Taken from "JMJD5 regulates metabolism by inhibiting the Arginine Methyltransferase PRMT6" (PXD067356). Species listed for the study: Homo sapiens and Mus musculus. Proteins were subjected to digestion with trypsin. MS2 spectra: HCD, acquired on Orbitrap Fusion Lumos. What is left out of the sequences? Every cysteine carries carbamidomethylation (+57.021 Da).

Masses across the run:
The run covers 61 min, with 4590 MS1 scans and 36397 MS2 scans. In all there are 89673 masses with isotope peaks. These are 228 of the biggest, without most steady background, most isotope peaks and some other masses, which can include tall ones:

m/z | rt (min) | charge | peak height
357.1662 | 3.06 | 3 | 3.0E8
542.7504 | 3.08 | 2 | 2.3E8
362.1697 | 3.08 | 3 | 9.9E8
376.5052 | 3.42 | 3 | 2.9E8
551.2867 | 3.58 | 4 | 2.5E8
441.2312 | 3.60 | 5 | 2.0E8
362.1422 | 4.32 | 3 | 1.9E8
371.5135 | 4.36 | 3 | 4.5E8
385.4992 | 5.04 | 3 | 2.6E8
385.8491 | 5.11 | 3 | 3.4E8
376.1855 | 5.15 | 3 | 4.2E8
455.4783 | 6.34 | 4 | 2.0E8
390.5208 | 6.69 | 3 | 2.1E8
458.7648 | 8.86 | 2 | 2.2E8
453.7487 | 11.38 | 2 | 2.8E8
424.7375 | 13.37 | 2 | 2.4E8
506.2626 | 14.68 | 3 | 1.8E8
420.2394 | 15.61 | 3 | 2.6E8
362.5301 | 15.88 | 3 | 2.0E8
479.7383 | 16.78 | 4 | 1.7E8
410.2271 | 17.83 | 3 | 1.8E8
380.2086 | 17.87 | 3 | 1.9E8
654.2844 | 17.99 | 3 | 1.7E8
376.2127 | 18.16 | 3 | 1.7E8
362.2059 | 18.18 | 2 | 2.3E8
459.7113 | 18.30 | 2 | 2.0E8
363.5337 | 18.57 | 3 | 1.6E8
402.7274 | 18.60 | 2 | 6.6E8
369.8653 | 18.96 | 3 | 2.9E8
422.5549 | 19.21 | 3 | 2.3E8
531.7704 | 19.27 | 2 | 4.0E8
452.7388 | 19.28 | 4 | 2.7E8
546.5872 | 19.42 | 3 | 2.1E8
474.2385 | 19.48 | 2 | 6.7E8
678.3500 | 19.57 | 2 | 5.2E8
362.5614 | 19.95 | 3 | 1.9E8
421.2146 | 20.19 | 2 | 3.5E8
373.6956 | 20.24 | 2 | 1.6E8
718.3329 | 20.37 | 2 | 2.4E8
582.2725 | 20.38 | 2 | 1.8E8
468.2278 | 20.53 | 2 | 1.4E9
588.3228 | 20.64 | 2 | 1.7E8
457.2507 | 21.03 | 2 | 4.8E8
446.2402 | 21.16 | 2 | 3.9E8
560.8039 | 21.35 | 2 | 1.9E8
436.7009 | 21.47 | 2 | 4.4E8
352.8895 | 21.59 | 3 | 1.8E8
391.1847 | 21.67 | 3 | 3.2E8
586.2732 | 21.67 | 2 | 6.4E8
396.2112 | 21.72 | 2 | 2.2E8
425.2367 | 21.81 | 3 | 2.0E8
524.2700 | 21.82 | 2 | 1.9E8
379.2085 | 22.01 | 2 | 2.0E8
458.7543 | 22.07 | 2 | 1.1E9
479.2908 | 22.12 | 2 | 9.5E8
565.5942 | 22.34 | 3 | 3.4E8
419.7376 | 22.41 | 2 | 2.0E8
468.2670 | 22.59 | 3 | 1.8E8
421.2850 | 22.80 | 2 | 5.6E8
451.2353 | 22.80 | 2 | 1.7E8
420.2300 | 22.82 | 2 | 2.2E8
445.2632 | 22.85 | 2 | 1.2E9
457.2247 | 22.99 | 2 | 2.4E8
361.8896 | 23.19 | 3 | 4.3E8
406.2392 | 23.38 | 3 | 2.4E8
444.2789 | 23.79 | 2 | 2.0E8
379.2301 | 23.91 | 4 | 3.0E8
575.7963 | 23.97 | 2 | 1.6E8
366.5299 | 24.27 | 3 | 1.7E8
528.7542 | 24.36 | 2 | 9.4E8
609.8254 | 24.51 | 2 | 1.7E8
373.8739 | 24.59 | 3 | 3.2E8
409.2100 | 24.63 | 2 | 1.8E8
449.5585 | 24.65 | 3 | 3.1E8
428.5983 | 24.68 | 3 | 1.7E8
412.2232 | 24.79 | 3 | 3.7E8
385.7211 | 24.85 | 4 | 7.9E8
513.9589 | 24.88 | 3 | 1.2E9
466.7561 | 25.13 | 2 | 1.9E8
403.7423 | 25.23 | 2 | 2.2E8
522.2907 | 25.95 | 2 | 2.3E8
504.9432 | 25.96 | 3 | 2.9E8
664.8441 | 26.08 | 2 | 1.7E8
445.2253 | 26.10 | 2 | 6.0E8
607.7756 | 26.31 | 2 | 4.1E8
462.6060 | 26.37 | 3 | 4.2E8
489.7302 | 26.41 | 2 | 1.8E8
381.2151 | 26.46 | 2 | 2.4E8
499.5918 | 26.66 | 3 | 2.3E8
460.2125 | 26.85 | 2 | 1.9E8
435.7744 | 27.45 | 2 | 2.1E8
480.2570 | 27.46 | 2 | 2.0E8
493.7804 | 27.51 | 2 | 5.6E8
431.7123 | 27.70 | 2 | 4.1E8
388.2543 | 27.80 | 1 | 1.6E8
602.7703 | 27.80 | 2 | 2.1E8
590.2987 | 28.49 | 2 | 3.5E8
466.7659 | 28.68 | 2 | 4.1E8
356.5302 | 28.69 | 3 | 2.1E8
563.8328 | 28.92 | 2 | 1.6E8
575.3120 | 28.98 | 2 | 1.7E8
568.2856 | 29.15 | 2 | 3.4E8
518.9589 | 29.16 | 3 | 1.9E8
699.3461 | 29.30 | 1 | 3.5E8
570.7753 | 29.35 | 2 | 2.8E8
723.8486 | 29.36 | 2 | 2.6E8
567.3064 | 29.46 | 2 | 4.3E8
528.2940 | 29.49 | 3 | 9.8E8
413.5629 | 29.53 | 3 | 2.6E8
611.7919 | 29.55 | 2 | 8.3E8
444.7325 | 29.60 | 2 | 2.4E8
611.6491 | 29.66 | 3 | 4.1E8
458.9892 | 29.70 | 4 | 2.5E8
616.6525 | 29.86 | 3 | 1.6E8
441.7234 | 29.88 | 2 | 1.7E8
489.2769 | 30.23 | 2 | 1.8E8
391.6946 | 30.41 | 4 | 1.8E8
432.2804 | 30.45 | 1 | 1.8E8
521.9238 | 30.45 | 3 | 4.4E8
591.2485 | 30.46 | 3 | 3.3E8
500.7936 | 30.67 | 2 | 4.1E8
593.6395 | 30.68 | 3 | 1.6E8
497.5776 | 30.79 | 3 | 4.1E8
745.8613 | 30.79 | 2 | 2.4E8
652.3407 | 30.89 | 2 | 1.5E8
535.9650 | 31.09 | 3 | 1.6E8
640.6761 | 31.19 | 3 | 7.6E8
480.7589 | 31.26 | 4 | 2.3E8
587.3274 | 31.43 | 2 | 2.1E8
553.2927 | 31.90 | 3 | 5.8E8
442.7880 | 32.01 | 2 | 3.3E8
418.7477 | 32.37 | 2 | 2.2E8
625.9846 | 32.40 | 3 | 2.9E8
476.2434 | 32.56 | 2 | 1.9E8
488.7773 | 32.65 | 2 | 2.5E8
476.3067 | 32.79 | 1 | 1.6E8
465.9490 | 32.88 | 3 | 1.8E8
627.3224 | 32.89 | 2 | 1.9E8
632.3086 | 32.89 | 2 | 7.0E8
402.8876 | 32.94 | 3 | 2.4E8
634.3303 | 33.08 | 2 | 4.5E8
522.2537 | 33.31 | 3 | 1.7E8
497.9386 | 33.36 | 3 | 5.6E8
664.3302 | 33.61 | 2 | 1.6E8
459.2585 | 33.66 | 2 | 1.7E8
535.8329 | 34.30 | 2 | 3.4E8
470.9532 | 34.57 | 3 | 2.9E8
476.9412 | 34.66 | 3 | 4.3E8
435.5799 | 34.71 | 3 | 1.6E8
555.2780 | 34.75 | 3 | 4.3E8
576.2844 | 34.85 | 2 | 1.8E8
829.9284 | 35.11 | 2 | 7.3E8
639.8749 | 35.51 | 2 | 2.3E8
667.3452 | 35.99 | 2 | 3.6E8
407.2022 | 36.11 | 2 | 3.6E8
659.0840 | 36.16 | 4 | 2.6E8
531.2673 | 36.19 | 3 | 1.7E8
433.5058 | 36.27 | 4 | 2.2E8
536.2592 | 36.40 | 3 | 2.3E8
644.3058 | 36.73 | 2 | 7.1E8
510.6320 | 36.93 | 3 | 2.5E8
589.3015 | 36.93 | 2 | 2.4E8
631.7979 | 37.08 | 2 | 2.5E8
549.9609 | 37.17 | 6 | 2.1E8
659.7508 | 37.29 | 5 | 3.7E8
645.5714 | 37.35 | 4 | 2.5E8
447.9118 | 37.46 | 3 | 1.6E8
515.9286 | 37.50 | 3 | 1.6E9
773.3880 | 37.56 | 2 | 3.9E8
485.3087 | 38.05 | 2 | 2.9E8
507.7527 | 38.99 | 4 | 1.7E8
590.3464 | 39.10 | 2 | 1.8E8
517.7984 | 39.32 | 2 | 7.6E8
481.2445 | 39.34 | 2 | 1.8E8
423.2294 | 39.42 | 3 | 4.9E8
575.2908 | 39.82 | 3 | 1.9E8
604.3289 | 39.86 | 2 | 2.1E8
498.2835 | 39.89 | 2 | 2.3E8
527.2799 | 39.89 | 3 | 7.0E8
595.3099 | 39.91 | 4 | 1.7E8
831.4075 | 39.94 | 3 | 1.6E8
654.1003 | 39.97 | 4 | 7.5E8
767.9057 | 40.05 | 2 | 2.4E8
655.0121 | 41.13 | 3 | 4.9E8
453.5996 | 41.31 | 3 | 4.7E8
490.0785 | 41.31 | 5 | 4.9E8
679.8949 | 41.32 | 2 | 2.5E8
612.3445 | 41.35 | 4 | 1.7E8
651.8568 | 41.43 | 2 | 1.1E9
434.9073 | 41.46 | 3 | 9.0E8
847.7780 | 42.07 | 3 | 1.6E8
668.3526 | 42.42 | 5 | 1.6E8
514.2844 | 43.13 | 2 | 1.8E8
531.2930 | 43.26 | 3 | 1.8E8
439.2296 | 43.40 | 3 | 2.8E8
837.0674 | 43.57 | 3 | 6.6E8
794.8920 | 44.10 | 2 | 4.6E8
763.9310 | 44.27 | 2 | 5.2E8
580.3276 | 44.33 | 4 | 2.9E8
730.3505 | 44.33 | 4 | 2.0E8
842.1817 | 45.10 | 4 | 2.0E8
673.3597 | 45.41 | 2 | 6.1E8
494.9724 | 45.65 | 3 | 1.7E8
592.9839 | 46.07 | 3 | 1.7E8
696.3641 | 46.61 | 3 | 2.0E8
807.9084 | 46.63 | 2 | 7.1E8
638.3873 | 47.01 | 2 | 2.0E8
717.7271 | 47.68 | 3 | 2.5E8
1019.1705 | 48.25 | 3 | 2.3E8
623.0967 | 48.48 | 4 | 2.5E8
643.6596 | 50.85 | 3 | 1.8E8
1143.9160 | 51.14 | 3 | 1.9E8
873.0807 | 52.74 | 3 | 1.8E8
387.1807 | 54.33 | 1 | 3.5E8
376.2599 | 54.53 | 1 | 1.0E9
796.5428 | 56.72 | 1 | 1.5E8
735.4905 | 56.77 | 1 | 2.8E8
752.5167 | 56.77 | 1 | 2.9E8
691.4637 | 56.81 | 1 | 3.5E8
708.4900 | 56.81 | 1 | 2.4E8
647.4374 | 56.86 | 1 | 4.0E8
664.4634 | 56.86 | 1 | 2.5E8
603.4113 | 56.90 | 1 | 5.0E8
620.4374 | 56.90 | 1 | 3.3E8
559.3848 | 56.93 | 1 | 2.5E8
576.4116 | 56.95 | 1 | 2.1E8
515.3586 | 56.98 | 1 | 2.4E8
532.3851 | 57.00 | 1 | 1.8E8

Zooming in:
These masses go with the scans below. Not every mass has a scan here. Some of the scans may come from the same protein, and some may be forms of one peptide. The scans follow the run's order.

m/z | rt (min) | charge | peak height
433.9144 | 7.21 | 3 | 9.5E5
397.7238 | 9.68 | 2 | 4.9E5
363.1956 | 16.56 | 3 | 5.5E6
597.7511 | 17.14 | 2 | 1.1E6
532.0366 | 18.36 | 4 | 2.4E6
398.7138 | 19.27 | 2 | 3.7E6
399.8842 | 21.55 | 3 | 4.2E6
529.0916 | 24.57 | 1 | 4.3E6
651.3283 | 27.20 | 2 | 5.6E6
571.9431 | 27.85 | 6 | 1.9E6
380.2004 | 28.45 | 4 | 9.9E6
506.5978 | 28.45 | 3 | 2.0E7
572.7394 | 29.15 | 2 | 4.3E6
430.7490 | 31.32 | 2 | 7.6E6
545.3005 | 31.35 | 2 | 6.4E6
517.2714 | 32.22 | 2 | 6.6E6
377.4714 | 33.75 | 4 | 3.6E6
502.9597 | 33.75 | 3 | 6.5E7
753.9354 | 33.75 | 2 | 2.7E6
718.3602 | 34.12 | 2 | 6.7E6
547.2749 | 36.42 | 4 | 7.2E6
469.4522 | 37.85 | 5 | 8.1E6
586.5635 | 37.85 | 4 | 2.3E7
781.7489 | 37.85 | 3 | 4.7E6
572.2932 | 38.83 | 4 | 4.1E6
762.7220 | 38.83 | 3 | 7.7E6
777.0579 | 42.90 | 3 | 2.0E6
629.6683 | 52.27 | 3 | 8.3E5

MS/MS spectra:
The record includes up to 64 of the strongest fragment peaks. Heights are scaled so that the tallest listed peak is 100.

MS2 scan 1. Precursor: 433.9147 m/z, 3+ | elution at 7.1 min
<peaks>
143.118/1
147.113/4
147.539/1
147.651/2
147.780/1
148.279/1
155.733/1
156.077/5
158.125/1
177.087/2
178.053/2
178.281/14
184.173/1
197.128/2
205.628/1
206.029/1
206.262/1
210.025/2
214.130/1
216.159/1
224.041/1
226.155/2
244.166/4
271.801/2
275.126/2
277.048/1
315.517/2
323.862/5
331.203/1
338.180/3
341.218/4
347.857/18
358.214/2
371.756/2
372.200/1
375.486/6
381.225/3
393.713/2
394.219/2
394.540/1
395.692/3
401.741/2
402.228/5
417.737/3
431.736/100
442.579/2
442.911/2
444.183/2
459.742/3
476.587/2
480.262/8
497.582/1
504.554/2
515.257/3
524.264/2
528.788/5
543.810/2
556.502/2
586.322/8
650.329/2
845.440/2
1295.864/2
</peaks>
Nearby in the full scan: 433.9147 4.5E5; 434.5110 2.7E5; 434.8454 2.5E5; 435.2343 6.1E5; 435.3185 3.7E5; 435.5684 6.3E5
Ion assignments: {"147.11": "y1", "214.13": "b2", "226.16": "y2-H2O", "244.17": "y2", "341.22": "y3", "394.22": "b8-H2O++", "431.74": "b9++", "480.26": "b10++", "528.79": "b11++", "543.81": "y11++", "845.44": "b9-NH3"}
Leading candidate: RGPPPRSGGPPPK
Assignment confidence: 0.99

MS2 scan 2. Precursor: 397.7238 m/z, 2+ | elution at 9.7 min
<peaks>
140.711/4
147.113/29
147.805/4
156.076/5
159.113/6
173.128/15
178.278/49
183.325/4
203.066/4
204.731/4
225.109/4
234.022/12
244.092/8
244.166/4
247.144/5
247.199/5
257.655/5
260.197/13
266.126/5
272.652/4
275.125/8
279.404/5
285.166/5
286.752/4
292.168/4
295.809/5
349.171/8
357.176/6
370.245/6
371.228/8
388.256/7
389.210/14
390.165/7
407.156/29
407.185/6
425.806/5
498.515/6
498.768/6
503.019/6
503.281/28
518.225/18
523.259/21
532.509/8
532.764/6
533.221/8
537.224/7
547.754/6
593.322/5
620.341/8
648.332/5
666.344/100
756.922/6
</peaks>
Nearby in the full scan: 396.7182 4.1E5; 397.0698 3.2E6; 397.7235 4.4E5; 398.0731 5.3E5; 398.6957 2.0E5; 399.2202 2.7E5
Ion assignments: none made
Leading candidate: unassigned

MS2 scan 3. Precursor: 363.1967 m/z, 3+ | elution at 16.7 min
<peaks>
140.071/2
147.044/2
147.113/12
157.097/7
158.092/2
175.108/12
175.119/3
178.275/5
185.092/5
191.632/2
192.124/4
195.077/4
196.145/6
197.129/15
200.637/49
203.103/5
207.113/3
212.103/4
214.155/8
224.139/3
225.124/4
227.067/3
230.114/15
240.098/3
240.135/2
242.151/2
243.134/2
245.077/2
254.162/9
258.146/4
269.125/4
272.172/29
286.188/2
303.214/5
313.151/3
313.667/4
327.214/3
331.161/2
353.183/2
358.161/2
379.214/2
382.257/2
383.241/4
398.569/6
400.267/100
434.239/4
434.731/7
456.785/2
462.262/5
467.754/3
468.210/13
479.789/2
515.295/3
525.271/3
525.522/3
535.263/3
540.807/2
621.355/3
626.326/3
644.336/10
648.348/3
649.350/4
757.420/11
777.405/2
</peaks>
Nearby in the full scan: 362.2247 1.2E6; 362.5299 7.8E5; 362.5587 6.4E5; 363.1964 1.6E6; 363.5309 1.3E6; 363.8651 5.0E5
Ion assignments: {"147.11": "y1", "175.11": "a2", "185.09": "b2-H2O", "192.12": "y3-NH3++", "200.64": "y3++", "203.10": "b2", "212.10": "int(TQ-H2O)", "214.16": "int(QI-CO)", "225.12": "int(IE-H2O)", "227.07": "int(ED-H2O)", "230.11": "int(TQ)", "242.15": "int(QI)", "243.13": "int(IE)", "245.08": "int(ED)", "254.16": "int(PR)", "286.19": "y2-NH3", "303.21": "y2", "313.15": "b3-H2O", "313.67": "y5-H2O++", "331.16": "b3", "358.16": "int(IED)", "379.21": "y6++", "382.26": "y3-H2O", "383.24": "y3-NH3", "400.27": "y3", "434.24": "y7-H2O++", "434.73": "y7-NH3++", "515.30": "y4", "626.33": "y5-H2O", "644.34": "y5", "757.42": "y6"}
Leading candidate: TTQIEDPRK
Assignment confidence: 0.99

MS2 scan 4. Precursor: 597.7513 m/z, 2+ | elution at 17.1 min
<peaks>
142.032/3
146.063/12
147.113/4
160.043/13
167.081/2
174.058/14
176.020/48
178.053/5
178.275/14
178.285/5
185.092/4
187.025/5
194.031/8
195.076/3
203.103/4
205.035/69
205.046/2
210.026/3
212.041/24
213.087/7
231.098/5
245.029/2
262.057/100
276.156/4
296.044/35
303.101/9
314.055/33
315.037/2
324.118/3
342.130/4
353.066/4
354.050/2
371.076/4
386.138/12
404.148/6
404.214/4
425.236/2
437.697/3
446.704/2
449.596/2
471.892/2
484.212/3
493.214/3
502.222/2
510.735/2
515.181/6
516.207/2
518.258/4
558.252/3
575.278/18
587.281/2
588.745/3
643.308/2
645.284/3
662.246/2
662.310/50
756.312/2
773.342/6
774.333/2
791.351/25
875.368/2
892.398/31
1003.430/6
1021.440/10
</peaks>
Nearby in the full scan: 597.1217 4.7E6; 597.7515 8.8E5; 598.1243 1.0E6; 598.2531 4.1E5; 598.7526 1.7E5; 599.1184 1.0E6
Ion assignments: {"146.06": "a1", "147.11": "y1", "174.06": "b1", "276.16": "y2", "303.10": "b2", "386.14": "b3-H2O", "404.15": "b3", "404.21": "y3", "437.70": "y8-H2O++", "446.70": "y8++", "502.22": "y9-H2O++", "515.18": "b4-H2O", "518.26": "y4", "558.25": "y5-NH3", "575.28": "y5", "588.75": "precursor-H2O++", "645.28": "y6-NH3", "662.31": "y6", "773.34": "y7-H2O", "774.33": "y7-NH3", "791.35": "y7", "875.37": "y8-NH3", "892.40": "y8", "1003.43": "y9-H2O", "1021.44": "y9"}
Leading candidate: [Acetyl]-METESGNQEK
Assignment confidence: 0.99

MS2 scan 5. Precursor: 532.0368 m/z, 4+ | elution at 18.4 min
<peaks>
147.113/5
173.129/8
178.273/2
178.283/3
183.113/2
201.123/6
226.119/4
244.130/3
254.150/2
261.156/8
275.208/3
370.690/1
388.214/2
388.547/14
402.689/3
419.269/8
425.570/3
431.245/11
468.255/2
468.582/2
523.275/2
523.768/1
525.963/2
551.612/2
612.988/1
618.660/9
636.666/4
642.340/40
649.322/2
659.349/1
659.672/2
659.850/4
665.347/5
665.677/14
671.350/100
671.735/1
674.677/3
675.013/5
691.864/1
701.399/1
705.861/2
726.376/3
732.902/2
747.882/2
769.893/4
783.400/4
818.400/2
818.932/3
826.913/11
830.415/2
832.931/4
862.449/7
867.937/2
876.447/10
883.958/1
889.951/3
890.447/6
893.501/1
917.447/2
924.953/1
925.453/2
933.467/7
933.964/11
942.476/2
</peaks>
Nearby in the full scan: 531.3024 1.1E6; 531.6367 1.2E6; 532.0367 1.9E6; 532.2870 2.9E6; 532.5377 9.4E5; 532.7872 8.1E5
Ion assignments: {"147.11": "y1", "173.13": "a2", "183.11": "b2-H2O", "201.12": "b2", "244.13": "y2-NH3", "254.15": "b3-H2O", "261.16": "y2", "618.66": "y16+++", "642.34": "y17+++", "671.35": "y18+++", "705.86": "b13++"}
Leading candidate: ISASTSHNRRVSNIQNVNK
Assignment confidence: 0.90

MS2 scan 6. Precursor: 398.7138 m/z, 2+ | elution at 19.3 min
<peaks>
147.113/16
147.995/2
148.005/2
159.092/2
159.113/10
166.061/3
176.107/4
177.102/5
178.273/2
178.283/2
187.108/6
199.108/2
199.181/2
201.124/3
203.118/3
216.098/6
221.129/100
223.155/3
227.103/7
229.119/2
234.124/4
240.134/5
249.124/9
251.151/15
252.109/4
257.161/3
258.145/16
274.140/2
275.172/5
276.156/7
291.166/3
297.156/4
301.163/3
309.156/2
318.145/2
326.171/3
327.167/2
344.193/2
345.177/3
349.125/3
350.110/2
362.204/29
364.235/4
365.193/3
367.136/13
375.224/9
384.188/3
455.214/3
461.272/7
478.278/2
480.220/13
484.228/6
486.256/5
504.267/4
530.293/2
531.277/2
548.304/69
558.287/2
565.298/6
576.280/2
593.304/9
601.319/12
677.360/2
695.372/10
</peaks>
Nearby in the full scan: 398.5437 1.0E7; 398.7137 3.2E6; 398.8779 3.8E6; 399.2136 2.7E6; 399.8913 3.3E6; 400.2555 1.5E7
Ion assignments: {"147.11": "y1", "159.11": "int(SV-CO)", "187.11": "int(SV)", "216.10": "int(SQ)", "221.13": "a2", "249.12": "b2", "257.16": "y2-H2O", "258.15": "y2-NH3", "274.14": "int(SVS)", "275.17": "y2", "318.15": "b3-H2O", "344.19": "y3-H2O", "345.18": "y3-NH3", "362.20": "y3", "461.27": "y4", "530.29": "y5-H2O", "531.28": "y5-NH3", "548.30": "y5", "677.36": "y6-H2O", "695.37": "y6"}
Leading candidate: TFSVSQK
Assignment confidence: 0.95

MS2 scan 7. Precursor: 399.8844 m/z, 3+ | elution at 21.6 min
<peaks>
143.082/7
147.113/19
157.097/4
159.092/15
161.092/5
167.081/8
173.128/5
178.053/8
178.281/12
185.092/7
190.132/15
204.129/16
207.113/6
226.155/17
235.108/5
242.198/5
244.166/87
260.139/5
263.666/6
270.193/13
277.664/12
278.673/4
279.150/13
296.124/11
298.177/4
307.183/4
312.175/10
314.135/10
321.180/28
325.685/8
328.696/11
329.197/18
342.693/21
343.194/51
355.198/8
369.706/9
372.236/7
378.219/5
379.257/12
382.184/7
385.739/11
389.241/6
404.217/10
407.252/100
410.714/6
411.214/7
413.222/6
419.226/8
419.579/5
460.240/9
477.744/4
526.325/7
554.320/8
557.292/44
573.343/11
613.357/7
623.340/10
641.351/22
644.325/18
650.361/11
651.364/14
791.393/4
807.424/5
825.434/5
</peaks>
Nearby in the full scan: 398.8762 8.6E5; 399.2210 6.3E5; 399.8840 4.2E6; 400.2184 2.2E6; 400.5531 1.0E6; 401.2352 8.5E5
Ion assignments: {"147.11": "y1", "157.10": "int(SP-CO)", "167.08": "int(SP-H2O)", "185.09": "int(SP)", "204.13": "b3++", "207.11": "int(FS-CO)", "226.16": "y2-H2O", "235.11": "int(FS)", "242.20": "a2", "244.17": "y2", "270.19": "b2", "277.66": "b4++", "279.15": "y5++", "296.12": "int(PSE-H2O)", "312.18": "b5-H2O++", "314.14": "int(PSE)", "321.18": "b5++", "355.20": "y3-H2O", "369.71": "b6++", "379.26": "a3", "389.24": "b3-H2O", "404.22": "b7-H2O++", "407.25": "b3", "413.22": "b7++", "460.24": "y4", "477.74": "b8++", "526.33": "a4", "554.32": "b4", "557.29": "y5", "613.36": "a5", "623.34": "b5-H2O", "641.35": "b5", "644.33": "y6", "791.39": "y7", "807.42": "b7-H2O", "825.43": "b7"}
Leading candidate: RIHFSPSEPK
Assignment confidence: 0.99

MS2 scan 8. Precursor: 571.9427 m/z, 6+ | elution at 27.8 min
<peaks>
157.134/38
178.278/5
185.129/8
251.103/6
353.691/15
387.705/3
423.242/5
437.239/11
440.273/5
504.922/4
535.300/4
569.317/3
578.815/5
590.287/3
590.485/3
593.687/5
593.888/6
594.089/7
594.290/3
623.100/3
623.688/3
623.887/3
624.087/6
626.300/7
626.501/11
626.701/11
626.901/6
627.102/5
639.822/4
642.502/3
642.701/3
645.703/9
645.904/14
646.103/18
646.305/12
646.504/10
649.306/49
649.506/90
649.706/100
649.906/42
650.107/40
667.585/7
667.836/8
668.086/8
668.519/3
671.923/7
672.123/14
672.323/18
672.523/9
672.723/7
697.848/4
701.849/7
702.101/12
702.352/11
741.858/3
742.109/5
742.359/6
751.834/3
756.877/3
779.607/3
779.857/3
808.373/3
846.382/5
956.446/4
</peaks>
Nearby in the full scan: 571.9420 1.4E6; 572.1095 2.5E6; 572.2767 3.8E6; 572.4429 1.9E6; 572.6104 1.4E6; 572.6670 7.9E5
Ion assignments: {"157.13": "a2", "185.13": "b2", "353.69": "y5++", "440.27": "y3", "504.92": "y12+++", "569.32": "y4", "639.82": "y10++", "756.88": "y12++"}
Leading candidate: ALDYCHSMGIMHRDVKPHNVMIDHEHRK
Assignment confidence: 0.60

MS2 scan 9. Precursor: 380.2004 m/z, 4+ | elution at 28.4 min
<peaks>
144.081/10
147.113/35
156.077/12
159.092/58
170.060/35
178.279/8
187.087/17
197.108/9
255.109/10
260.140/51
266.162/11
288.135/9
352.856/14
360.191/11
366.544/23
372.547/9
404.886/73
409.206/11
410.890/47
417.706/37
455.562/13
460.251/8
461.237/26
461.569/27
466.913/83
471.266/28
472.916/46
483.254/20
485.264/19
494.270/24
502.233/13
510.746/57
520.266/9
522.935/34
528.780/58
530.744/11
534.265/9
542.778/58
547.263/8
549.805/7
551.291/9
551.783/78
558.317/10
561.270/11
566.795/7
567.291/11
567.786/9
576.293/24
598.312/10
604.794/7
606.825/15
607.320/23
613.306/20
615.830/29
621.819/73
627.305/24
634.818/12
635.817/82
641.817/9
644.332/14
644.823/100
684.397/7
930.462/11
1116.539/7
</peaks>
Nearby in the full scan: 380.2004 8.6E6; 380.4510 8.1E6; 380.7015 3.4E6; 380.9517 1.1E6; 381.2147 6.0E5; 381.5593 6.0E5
Ion assignments: {"147.11": "y1", "159.09": "imm W", "260.14": "a2", "266.16": "y2-H2O", "288.14": "b2", "372.55": "y8+++", "410.89": "y9+++", "472.92": "y10+++", "547.26": "int(DRFQ)", "549.81": "y8-NH3++", "558.32": "y8++", "561.27": "b8++", "606.83": "y9-H2O++", "607.32": "y9-NH3++", "615.83": "y9++", "684.40": "y5"}
Leading candidate: TWDRFQMRIHK
Assignment confidence: 0.99

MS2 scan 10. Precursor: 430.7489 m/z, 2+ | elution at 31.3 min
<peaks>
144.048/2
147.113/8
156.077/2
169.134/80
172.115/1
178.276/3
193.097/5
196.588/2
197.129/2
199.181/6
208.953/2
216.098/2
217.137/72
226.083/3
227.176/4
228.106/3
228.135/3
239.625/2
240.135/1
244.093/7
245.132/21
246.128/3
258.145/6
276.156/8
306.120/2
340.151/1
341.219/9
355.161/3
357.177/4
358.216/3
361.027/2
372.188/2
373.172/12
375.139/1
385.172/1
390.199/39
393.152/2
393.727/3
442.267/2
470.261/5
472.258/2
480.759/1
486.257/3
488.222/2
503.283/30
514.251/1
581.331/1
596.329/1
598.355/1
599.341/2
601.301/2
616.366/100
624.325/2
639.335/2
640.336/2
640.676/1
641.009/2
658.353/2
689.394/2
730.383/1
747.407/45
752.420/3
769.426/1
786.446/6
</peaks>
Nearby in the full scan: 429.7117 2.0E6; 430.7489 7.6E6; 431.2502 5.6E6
Ion assignments: {"147.11": "y1", "199.18": "int(LI-CO)", "216.10": "int(NE-CO)", "217.14": "a2", "226.08": "int(NE-H2O)", "227.18": "int(LI)", "228.14": "int(IN)", "244.09": "int(NE)", "245.13": "b2", "258.15": "y2-H2O", "276.16": "y2", "341.22": "int(LIN)", "357.18": "int(INE)", "358.22": "b3", "372.19": "y3-H2O", "373.17": "y3-NH3", "390.20": "y3", "470.26": "int(LINE)", "472.26": "int(MLIN)", "486.26": "y4-NH3", "503.28": "y4", "598.36": "y5-H2O", "599.34": "y5-NH3", "616.37": "y5", "730.38": "y6-NH3", "747.41": "y6"}
Leading candidate: LMLINEK
Assignment confidence: 0.99

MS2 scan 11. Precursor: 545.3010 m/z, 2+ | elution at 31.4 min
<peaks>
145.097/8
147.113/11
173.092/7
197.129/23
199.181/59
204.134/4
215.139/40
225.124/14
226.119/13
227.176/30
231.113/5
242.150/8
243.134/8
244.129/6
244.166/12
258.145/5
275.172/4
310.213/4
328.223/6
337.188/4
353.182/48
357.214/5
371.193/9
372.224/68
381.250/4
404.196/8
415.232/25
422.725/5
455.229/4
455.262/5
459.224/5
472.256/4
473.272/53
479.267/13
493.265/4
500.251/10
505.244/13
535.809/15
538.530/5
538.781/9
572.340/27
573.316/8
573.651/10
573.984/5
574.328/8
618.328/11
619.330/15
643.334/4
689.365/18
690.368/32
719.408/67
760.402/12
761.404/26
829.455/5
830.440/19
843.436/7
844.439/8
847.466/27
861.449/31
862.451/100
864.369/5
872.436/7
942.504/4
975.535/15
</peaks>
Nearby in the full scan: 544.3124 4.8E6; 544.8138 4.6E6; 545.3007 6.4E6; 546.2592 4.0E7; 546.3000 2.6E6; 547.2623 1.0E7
Ion assignments: {"147.11": "y1", "215.14": "a2", "225.12": "b2-H2O", "226.12": "int(PQ)", "242.15": "int(LQ)", "243.13": "b2", "258.15": "y2-NH3", "275.17": "y2", "353.18": "b3-H2O", "371.19": "b3", "372.22": "y3", "415.23": "y7-H2O++", "455.26": "y4-H2O", "473.27": "y4", "500.25": "b4-H2O", "572.34": "y5", "719.41": "y6", "829.46": "y7-H2O", "830.44": "y7-NH3", "847.47": "y7"}
Leading candidate: ELQFVTPQK
Assignment confidence: 0.99
Probable co-eluting peptide: ILTAALTCPK, charge 2, m/z 544.31; its peaks: b2 227.18, y2 244.17, b3 328.22, y3 404.20, y4 505.24, y5 618.33, y6 689.37, y7 760.40, y8 861.45

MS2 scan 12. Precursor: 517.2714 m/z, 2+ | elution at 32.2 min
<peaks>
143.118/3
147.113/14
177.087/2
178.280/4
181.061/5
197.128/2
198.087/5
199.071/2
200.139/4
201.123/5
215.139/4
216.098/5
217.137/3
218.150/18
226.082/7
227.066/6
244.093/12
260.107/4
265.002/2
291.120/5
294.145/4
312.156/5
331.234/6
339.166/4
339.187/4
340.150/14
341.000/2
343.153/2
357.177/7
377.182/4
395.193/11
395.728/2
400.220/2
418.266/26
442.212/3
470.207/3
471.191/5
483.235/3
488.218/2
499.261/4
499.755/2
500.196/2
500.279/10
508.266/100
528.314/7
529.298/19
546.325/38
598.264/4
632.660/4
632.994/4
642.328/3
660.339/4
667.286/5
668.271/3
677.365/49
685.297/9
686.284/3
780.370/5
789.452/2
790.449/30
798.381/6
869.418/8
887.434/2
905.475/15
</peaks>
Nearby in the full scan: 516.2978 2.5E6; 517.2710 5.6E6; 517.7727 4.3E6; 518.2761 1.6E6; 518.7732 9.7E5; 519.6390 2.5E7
Ion assignments: {"147.11": "y1", "200.14": "y2-H2O", "201.12": "y2-NH3", "216.10": "a2", "218.15": "y2", "226.08": "b2-H2O", "227.07": "b2-NH3", "244.09": "b2", "260.11": "int(MQ)", "331.23": "y3", "339.17": "b3-H2O", "339.19": "y6++", "340.15": "b3-NH3", "357.18": "b3", "395.73": "y7++", "400.22": "int(QSLA)", "418.27": "y4", "470.21": "b4-H2O", "471.19": "b4-NH3", "488.22": "b4", "508.27": "precursor-H2O++", "528.31": "y5-H2O", "529.30": "y5-NH3", "546.33": "y5", "598.26": "b5-H2O", "660.34": "y6-NH3", "677.37": "y6", "685.30": "b6-H2O", "686.28": "b6-NH3", "790.45": "y7", "798.38": "b7-H2O", "869.42": "b8-H2O", "887.43": "b8", "905.48": "y8"}
Leading candidate: QDLMQSLAK
Assignment confidence: 0.99

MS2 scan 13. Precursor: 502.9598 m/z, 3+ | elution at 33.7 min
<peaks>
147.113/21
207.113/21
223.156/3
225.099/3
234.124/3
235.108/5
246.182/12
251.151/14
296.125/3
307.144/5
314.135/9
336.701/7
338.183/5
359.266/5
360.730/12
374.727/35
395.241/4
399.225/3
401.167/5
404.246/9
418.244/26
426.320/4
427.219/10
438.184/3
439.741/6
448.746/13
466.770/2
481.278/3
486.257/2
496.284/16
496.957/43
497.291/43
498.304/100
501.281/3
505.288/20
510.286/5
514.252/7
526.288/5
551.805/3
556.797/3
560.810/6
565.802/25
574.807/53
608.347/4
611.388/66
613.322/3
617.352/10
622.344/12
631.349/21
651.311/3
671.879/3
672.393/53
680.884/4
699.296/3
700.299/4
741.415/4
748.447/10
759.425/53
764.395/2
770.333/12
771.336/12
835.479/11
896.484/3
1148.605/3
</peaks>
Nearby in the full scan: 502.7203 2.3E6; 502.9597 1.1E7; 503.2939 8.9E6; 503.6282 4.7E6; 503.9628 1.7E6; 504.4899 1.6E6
Ion assignments: {"147.11": "y1", "223.16": "int(LH-CO)", "225.10": "int(HS)", "246.18": "y2", "251.15": "int(LH)", "296.13": "int(PSE-H2O)", "314.14": "int(PSE)", "336.70": "y6++", "338.18": "int(LHS)", "359.27": "y3", "374.73": "b6++", "401.17": "int(SPSE)", "418.24": "b7++", "427.22": "int(PSEI)", "439.74": "y8-H2O++", "448.75": "y8++", "466.77": "b8++", "481.28": "b4-NH3", "496.28": "y9-H2O++", "496.96": "precursor-H2O+++", "497.29": "precursor-H2O+++ isotope", "498.30": "b4", "501.28": "b9-H2O++", "505.29": "y9++", "510.29": "b9++", "526.29": "int(PSEIV)", "565.80": "b10-H2O++", "574.81": "b10++", "611.39": "b5", "622.34": "b11-H2O++", "631.35": "b11++", "671.88": "b12-H2O++", "672.39": "y6", "680.88": "b12++", "741.42": "y7-H2O", "748.45": "b6", "759.43": "y7", "835.48": "b7", "896.48": "y8", "1148.61": "b10"}
Leading candidate: RLIDLHSPSEIVK
Assignment confidence: 0.99

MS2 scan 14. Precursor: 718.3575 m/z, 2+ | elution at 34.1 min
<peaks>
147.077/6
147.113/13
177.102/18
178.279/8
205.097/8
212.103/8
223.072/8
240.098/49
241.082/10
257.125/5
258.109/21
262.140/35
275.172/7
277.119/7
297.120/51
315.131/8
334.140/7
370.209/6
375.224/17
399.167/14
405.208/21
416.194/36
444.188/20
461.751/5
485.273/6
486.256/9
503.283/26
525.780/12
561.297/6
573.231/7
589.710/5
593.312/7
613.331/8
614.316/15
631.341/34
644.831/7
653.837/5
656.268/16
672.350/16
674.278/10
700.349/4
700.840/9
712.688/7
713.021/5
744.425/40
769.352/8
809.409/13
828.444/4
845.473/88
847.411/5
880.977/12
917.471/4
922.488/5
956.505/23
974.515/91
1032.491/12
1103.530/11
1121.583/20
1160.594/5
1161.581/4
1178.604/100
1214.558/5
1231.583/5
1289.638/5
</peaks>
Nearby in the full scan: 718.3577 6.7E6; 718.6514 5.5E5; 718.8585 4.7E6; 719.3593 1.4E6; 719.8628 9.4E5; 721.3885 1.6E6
Ion assignments: {"147.11": "y1", "177.10": "int(GF-CO)", "205.10": "int(GF)", "240.10": "b2-H2O", "241.08": "b2-NH3", "257.13": "int(QQ)", "258.11": "b2", "262.14": "y2", "277.12": "int(FE)", "297.12": "b3-H2O", "315.13": "b3", "334.14": "int(GFE)", "370.21": "int(LQQ)", "375.22": "y3", "444.19": "b4-H2O", "485.27": "y4-H2O", "486.26": "y4-NH3", "503.28": "y4", "561.30": "y9++", "573.23": "b5-H2O", "613.33": "y5-H2O", "614.32": "y5-NH3", "631.34": "y5", "644.83": "y11-H2O++", "653.84": "y11++", "674.28": "b6-H2O", "744.43": "y6", "828.44": "y7-NH3", "845.47": "y7", "956.51": "y8-H2O", "974.52": "y8", "1121.58": "y9", "1160.59": "y10-H2O", "1161.58": "y10-NH3", "1178.60": "y10", "1289.64": "y11-NH3"}
Leading candidate: EQGFETLQQIDK
Assignment confidence: 0.99

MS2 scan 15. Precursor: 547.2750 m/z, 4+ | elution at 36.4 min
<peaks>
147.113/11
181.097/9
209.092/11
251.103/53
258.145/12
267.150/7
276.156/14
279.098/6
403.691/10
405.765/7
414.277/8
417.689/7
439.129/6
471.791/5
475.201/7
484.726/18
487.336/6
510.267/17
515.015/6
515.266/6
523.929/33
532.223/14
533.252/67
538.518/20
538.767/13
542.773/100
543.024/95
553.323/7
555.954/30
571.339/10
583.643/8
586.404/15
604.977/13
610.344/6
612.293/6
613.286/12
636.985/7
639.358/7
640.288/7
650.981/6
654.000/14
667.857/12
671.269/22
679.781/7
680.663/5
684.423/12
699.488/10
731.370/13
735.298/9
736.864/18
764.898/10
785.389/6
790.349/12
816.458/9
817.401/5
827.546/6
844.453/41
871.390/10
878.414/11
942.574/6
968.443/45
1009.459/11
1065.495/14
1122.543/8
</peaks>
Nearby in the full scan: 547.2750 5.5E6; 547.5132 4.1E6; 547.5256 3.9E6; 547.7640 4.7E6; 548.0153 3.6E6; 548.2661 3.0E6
Ion assignments: {"147.11": "y1", "209.09": "b2-H2O", "405.77": "y7-NH3++", "414.28": "y7++", "417.69": "b7-H2O++", "471.79": "y8++", "475.20": "b8-H2O++", "487.34": "y4", "510.27": "y13+++", "515.02": "y17++++", "515.27": "y17++++ isotope", "532.22": "b9-H2O++", "542.77": "precursor-H2O++++", "543.02": "precursor-NH3++++", "553.32": "y9++", "555.95": "y14+++", "586.40": "y5", "604.98": "y15+++", "610.34": "y10++", "640.29": "b5-H2O", "654.00": "y16+++", "667.86": "y11++", "671.27": "b11-H2O++", "680.66": "b17+++", "699.49": "y6", "735.30": "b12-H2O++", "764.90": "y13++", "827.55": "y7", "942.57": "y8"}
Leading candidate: EPFFHGHDNYDQLVRIAK
Assignment confidence: 0.99
Probable co-eluting peptide: DYCIARVMLPPGAQHSDEK, charge 4, m/z 547.51; its peaks: y2 276.16, b2 279.10, b3 439.13, y8 871.39, b7 878.41, y9 968.44, b8 1009.46, y10 1065.50, b9 1122.54

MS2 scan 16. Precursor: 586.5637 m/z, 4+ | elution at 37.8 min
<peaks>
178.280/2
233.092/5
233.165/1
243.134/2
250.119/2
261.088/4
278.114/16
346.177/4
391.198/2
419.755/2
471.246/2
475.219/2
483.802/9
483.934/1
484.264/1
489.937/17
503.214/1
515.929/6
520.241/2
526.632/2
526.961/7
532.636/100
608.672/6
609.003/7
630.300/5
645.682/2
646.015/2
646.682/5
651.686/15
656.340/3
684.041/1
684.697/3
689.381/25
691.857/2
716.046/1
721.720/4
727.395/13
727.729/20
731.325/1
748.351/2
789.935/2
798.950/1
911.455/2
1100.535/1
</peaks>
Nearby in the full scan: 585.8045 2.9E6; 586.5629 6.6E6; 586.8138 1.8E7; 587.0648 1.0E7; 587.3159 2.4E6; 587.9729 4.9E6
Ion assignments: {"243.13": "int(IE)", "250.12": "a2", "261.09": "b2-NH3", "278.11": "b2", "391.20": "b3", "471.25": "int(IELD)", "483.80": "y8++", "503.21": "b4-NH3", "520.24": "b4", "532.64": "y13+++", "608.67": "y15+++", "609.00": "y15+++ isotope", "630.30": "int(PRFND)", "651.69": "y16+++", "689.38": "y17+++", "727.40": "y18+++", "727.73": "y18+++ isotope", "731.33": "b6-NH3", "748.35": "b6", "789.94": "y13-NH3++"}
Leading candidate: YNIELDPRFNDILGRHSRK
Assignment confidence: 0.90

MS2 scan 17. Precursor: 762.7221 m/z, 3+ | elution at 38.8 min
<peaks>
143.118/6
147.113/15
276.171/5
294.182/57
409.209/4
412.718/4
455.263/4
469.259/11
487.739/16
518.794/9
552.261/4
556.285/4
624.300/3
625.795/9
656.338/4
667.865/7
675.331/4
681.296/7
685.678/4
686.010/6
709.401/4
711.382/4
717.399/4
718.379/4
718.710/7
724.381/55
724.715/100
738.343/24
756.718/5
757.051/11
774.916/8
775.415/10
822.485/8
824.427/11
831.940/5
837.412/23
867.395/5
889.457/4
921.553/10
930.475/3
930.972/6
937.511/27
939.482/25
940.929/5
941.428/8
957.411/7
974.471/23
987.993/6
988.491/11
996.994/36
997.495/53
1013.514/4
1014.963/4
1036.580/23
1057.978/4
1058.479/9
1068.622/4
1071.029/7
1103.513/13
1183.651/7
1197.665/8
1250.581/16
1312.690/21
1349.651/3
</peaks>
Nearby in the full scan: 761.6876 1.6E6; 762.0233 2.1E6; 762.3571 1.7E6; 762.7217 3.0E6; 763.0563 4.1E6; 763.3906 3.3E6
Ion assignments: {"147.11": "y1", "276.17": "y2-H2O", "294.18": "y2", "409.21": "y3", "412.72": "b8++", "469.26": "b9++", "487.74": "y8++", "518.79": "b10++", "552.26": "y9++", "624.30": "y5", "625.80": "y10++", "656.34": "b6", "675.33": "y11++", "724.38": "y19+++", "724.72": "y19+++ isotope", "738.34": "y6", "756.72": "precursor-H2O+++", "757.05": "precursor-NH3+++", "774.92": "b14++", "775.42": "b14++ isotope", "824.43": "b8", "831.94": "b15++", "837.41": "y7", "930.48": "b17-H2O++", "930.97": "b17-NH3++", "937.51": "b9", "939.48": "b17++", "974.47": "y8", "996.99": "b18++", "997.50": "b18++ isotope", "1036.58": "b10", "1103.51": "y9", "1183.65": "b11", "1250.58": "y10", "1312.69": "b12", "1349.65": "y11"}
Leading candidate: DPVSRTPALVFEHVNNTDFK
Assignment confidence: 0.99

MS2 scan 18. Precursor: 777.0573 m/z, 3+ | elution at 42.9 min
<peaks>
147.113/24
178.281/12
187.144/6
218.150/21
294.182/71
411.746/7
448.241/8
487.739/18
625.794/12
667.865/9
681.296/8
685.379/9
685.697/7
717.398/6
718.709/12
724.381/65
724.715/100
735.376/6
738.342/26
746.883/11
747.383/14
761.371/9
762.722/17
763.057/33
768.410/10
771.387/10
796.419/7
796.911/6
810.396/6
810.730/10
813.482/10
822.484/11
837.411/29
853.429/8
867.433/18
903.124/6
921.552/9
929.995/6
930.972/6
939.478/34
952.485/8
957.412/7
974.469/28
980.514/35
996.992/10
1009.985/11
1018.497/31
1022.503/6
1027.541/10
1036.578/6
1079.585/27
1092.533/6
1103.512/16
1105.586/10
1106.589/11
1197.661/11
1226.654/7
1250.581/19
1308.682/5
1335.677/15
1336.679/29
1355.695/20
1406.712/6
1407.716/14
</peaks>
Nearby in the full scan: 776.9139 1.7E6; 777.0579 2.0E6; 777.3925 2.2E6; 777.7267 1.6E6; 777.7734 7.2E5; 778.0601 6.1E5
Ion assignments: {"147.11": "y1", "294.18": "y2", "487.74": "y8++", "625.79": "y10++", "724.38": "y19+++", "724.72": "y19+++ isotope", "738.34": "y6", "746.88": "b13++", "747.38": "b13++ isotope", "771.39": "precursor-NH3+++", "796.42": "b14++", "837.41": "y7", "853.43": "b15++", "867.43": "b8", "974.47": "y8", "980.51": "b9", "1009.99": "b18-NH3++", "1018.50": "b18++", "1079.59": "b10", "1103.51": "y9", "1226.65": "b11", "1250.58": "y10", "1355.70": "b12"}
Leading candidate: [Carbamyl]-DPVSRTPALVFEHVNNTDFK
Assignment confidence: 0.45

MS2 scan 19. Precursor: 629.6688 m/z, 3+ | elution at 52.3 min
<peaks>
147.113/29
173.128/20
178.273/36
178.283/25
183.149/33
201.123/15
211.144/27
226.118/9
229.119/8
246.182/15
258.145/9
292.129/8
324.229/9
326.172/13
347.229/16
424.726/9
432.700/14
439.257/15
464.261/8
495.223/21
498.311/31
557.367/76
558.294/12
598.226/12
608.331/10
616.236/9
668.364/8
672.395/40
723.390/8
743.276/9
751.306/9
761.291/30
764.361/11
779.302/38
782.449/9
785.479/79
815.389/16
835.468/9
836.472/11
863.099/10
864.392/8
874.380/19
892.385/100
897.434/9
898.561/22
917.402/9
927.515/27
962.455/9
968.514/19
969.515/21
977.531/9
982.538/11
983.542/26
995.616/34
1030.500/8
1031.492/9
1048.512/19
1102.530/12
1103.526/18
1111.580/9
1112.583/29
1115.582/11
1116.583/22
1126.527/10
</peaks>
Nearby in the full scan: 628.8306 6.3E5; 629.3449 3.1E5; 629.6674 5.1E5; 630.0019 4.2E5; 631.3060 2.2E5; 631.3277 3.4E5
Ion assignments: {"147.11": "y1", "173.13": "int(LS-CO)", "183.15": "int(LP-CO)", "201.12": "int(LS)", "211.14": "int(LP)", "229.12": "int(ID)", "324.23": "int(LPI)", "326.17": "int(IDP)", "347.23": "y3", "439.26": "int(PIID)", "495.22": "b8++", "498.31": "y9++", "557.37": "y5", "598.23": "b5-H2O", "616.24": "b5", "672.40": "y6", "751.31": "a6", "761.29": "b6-H2O", "779.30": "b6", "785.48": "y7", "864.39": "a7", "874.38": "b7-H2O", "892.39": "b7", "898.56": "y8", "995.62": "y9", "1102.53": "b9"}
Leading candidate: EDFHSYLPIIDPILSK
Assignment confidence: 0.99

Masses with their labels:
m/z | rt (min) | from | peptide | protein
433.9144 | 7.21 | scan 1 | RGPPPRSGGPPPK | RBMX (or a close relative)
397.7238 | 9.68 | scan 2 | no label | -
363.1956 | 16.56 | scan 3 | TTQIEDPRK | WWC2
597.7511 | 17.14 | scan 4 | [Acetyl]-METESGNQEK | LARP7
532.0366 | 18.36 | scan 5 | ISASTSHNRRVSNIQNVNK | ASPM
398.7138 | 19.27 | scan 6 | TFSVSQK | ASPM
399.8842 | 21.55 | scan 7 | RIHFSPSEPK | ASPM
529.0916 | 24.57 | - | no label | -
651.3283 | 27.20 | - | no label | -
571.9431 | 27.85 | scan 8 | ALDYCHSMGIMHRDVKPHNVMIDHEHRK (uncertain) | CSNK2A1 (or a close relative), if the peptide is right
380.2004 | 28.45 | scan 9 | TWDRFQMRIHK | RPS20
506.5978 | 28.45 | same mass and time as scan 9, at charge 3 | TWDRFQMRIHK | RPS20
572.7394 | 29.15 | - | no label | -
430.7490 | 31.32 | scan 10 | LMLINEK | WWC2
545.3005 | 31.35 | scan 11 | ELQFVTPQK | WWC2
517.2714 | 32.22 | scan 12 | QDLMQSLAK | WWC2
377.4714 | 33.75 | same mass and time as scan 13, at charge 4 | RLIDLHSPSEIVK | RPS20
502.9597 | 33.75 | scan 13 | RLIDLHSPSEIVK | RPS20
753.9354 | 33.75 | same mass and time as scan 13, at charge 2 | RLIDLHSPSEIVK | RPS20
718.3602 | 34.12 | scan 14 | EQGFETLQQIDK | WWC2
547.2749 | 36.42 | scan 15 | EPFFHGHDNYDQLVRIAK | CSNK2A1
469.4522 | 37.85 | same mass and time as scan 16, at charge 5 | YNIELDPRFNDILGRHSRK | CSNK2A1 (or a close relative)
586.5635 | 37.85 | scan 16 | YNIELDPRFNDILGRHSRK | CSNK2A1 (or a close relative)
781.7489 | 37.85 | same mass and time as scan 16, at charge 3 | YNIELDPRFNDILGRHSRK | CSNK2A1 (or a close relative)
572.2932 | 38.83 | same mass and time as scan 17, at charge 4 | DPVSRTPALVFEHVNNTDFK | CSNK2A1 (or a close relative)
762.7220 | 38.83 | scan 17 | DPVSRTPALVFEHVNNTDFK | CSNK2A1 (or a close relative)
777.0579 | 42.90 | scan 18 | [Carbamyl]-DPVSRTPALVFEHVNNTDFK (only a guess) | CSNK2A1 (or a close relative), if the peptide is right
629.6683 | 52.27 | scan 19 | EDFHSYLPIIDPILSK | ASPM

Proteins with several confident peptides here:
- Scans 3, 10, 11, 12 and 14: 5 peptides of Protein WWC2 (WWC2, Q6AWC2). These scans cover residues 82-90, 193-204, 240-248, 345-351 and 357-365 of its 1192 residues.
- Scans 5, 6, 7 and 19: 4 peptides of Abnormal spindle-like microcephaly-associated protein (ASPM, Q8IZT6). These scans cover residues 159-184, 539-554 and 601-610 of its 3477 residues.
- Scans 9 and 13: 2 peptides of Small ribosomal subunit protein uS10 (RPS20, P60866). These scans cover residues 76-99 of its 119 residues.
- Scans 15, 16 and 17: 3 peptides of Casein kinase II subunit alpha (CSNK2A1, P68400). These scans cover residues 103-122, 230-247 and 261-279 of its 391 residues. 2 of the peptides could also come from a close relative. Scans 8 and 18 may belong here too.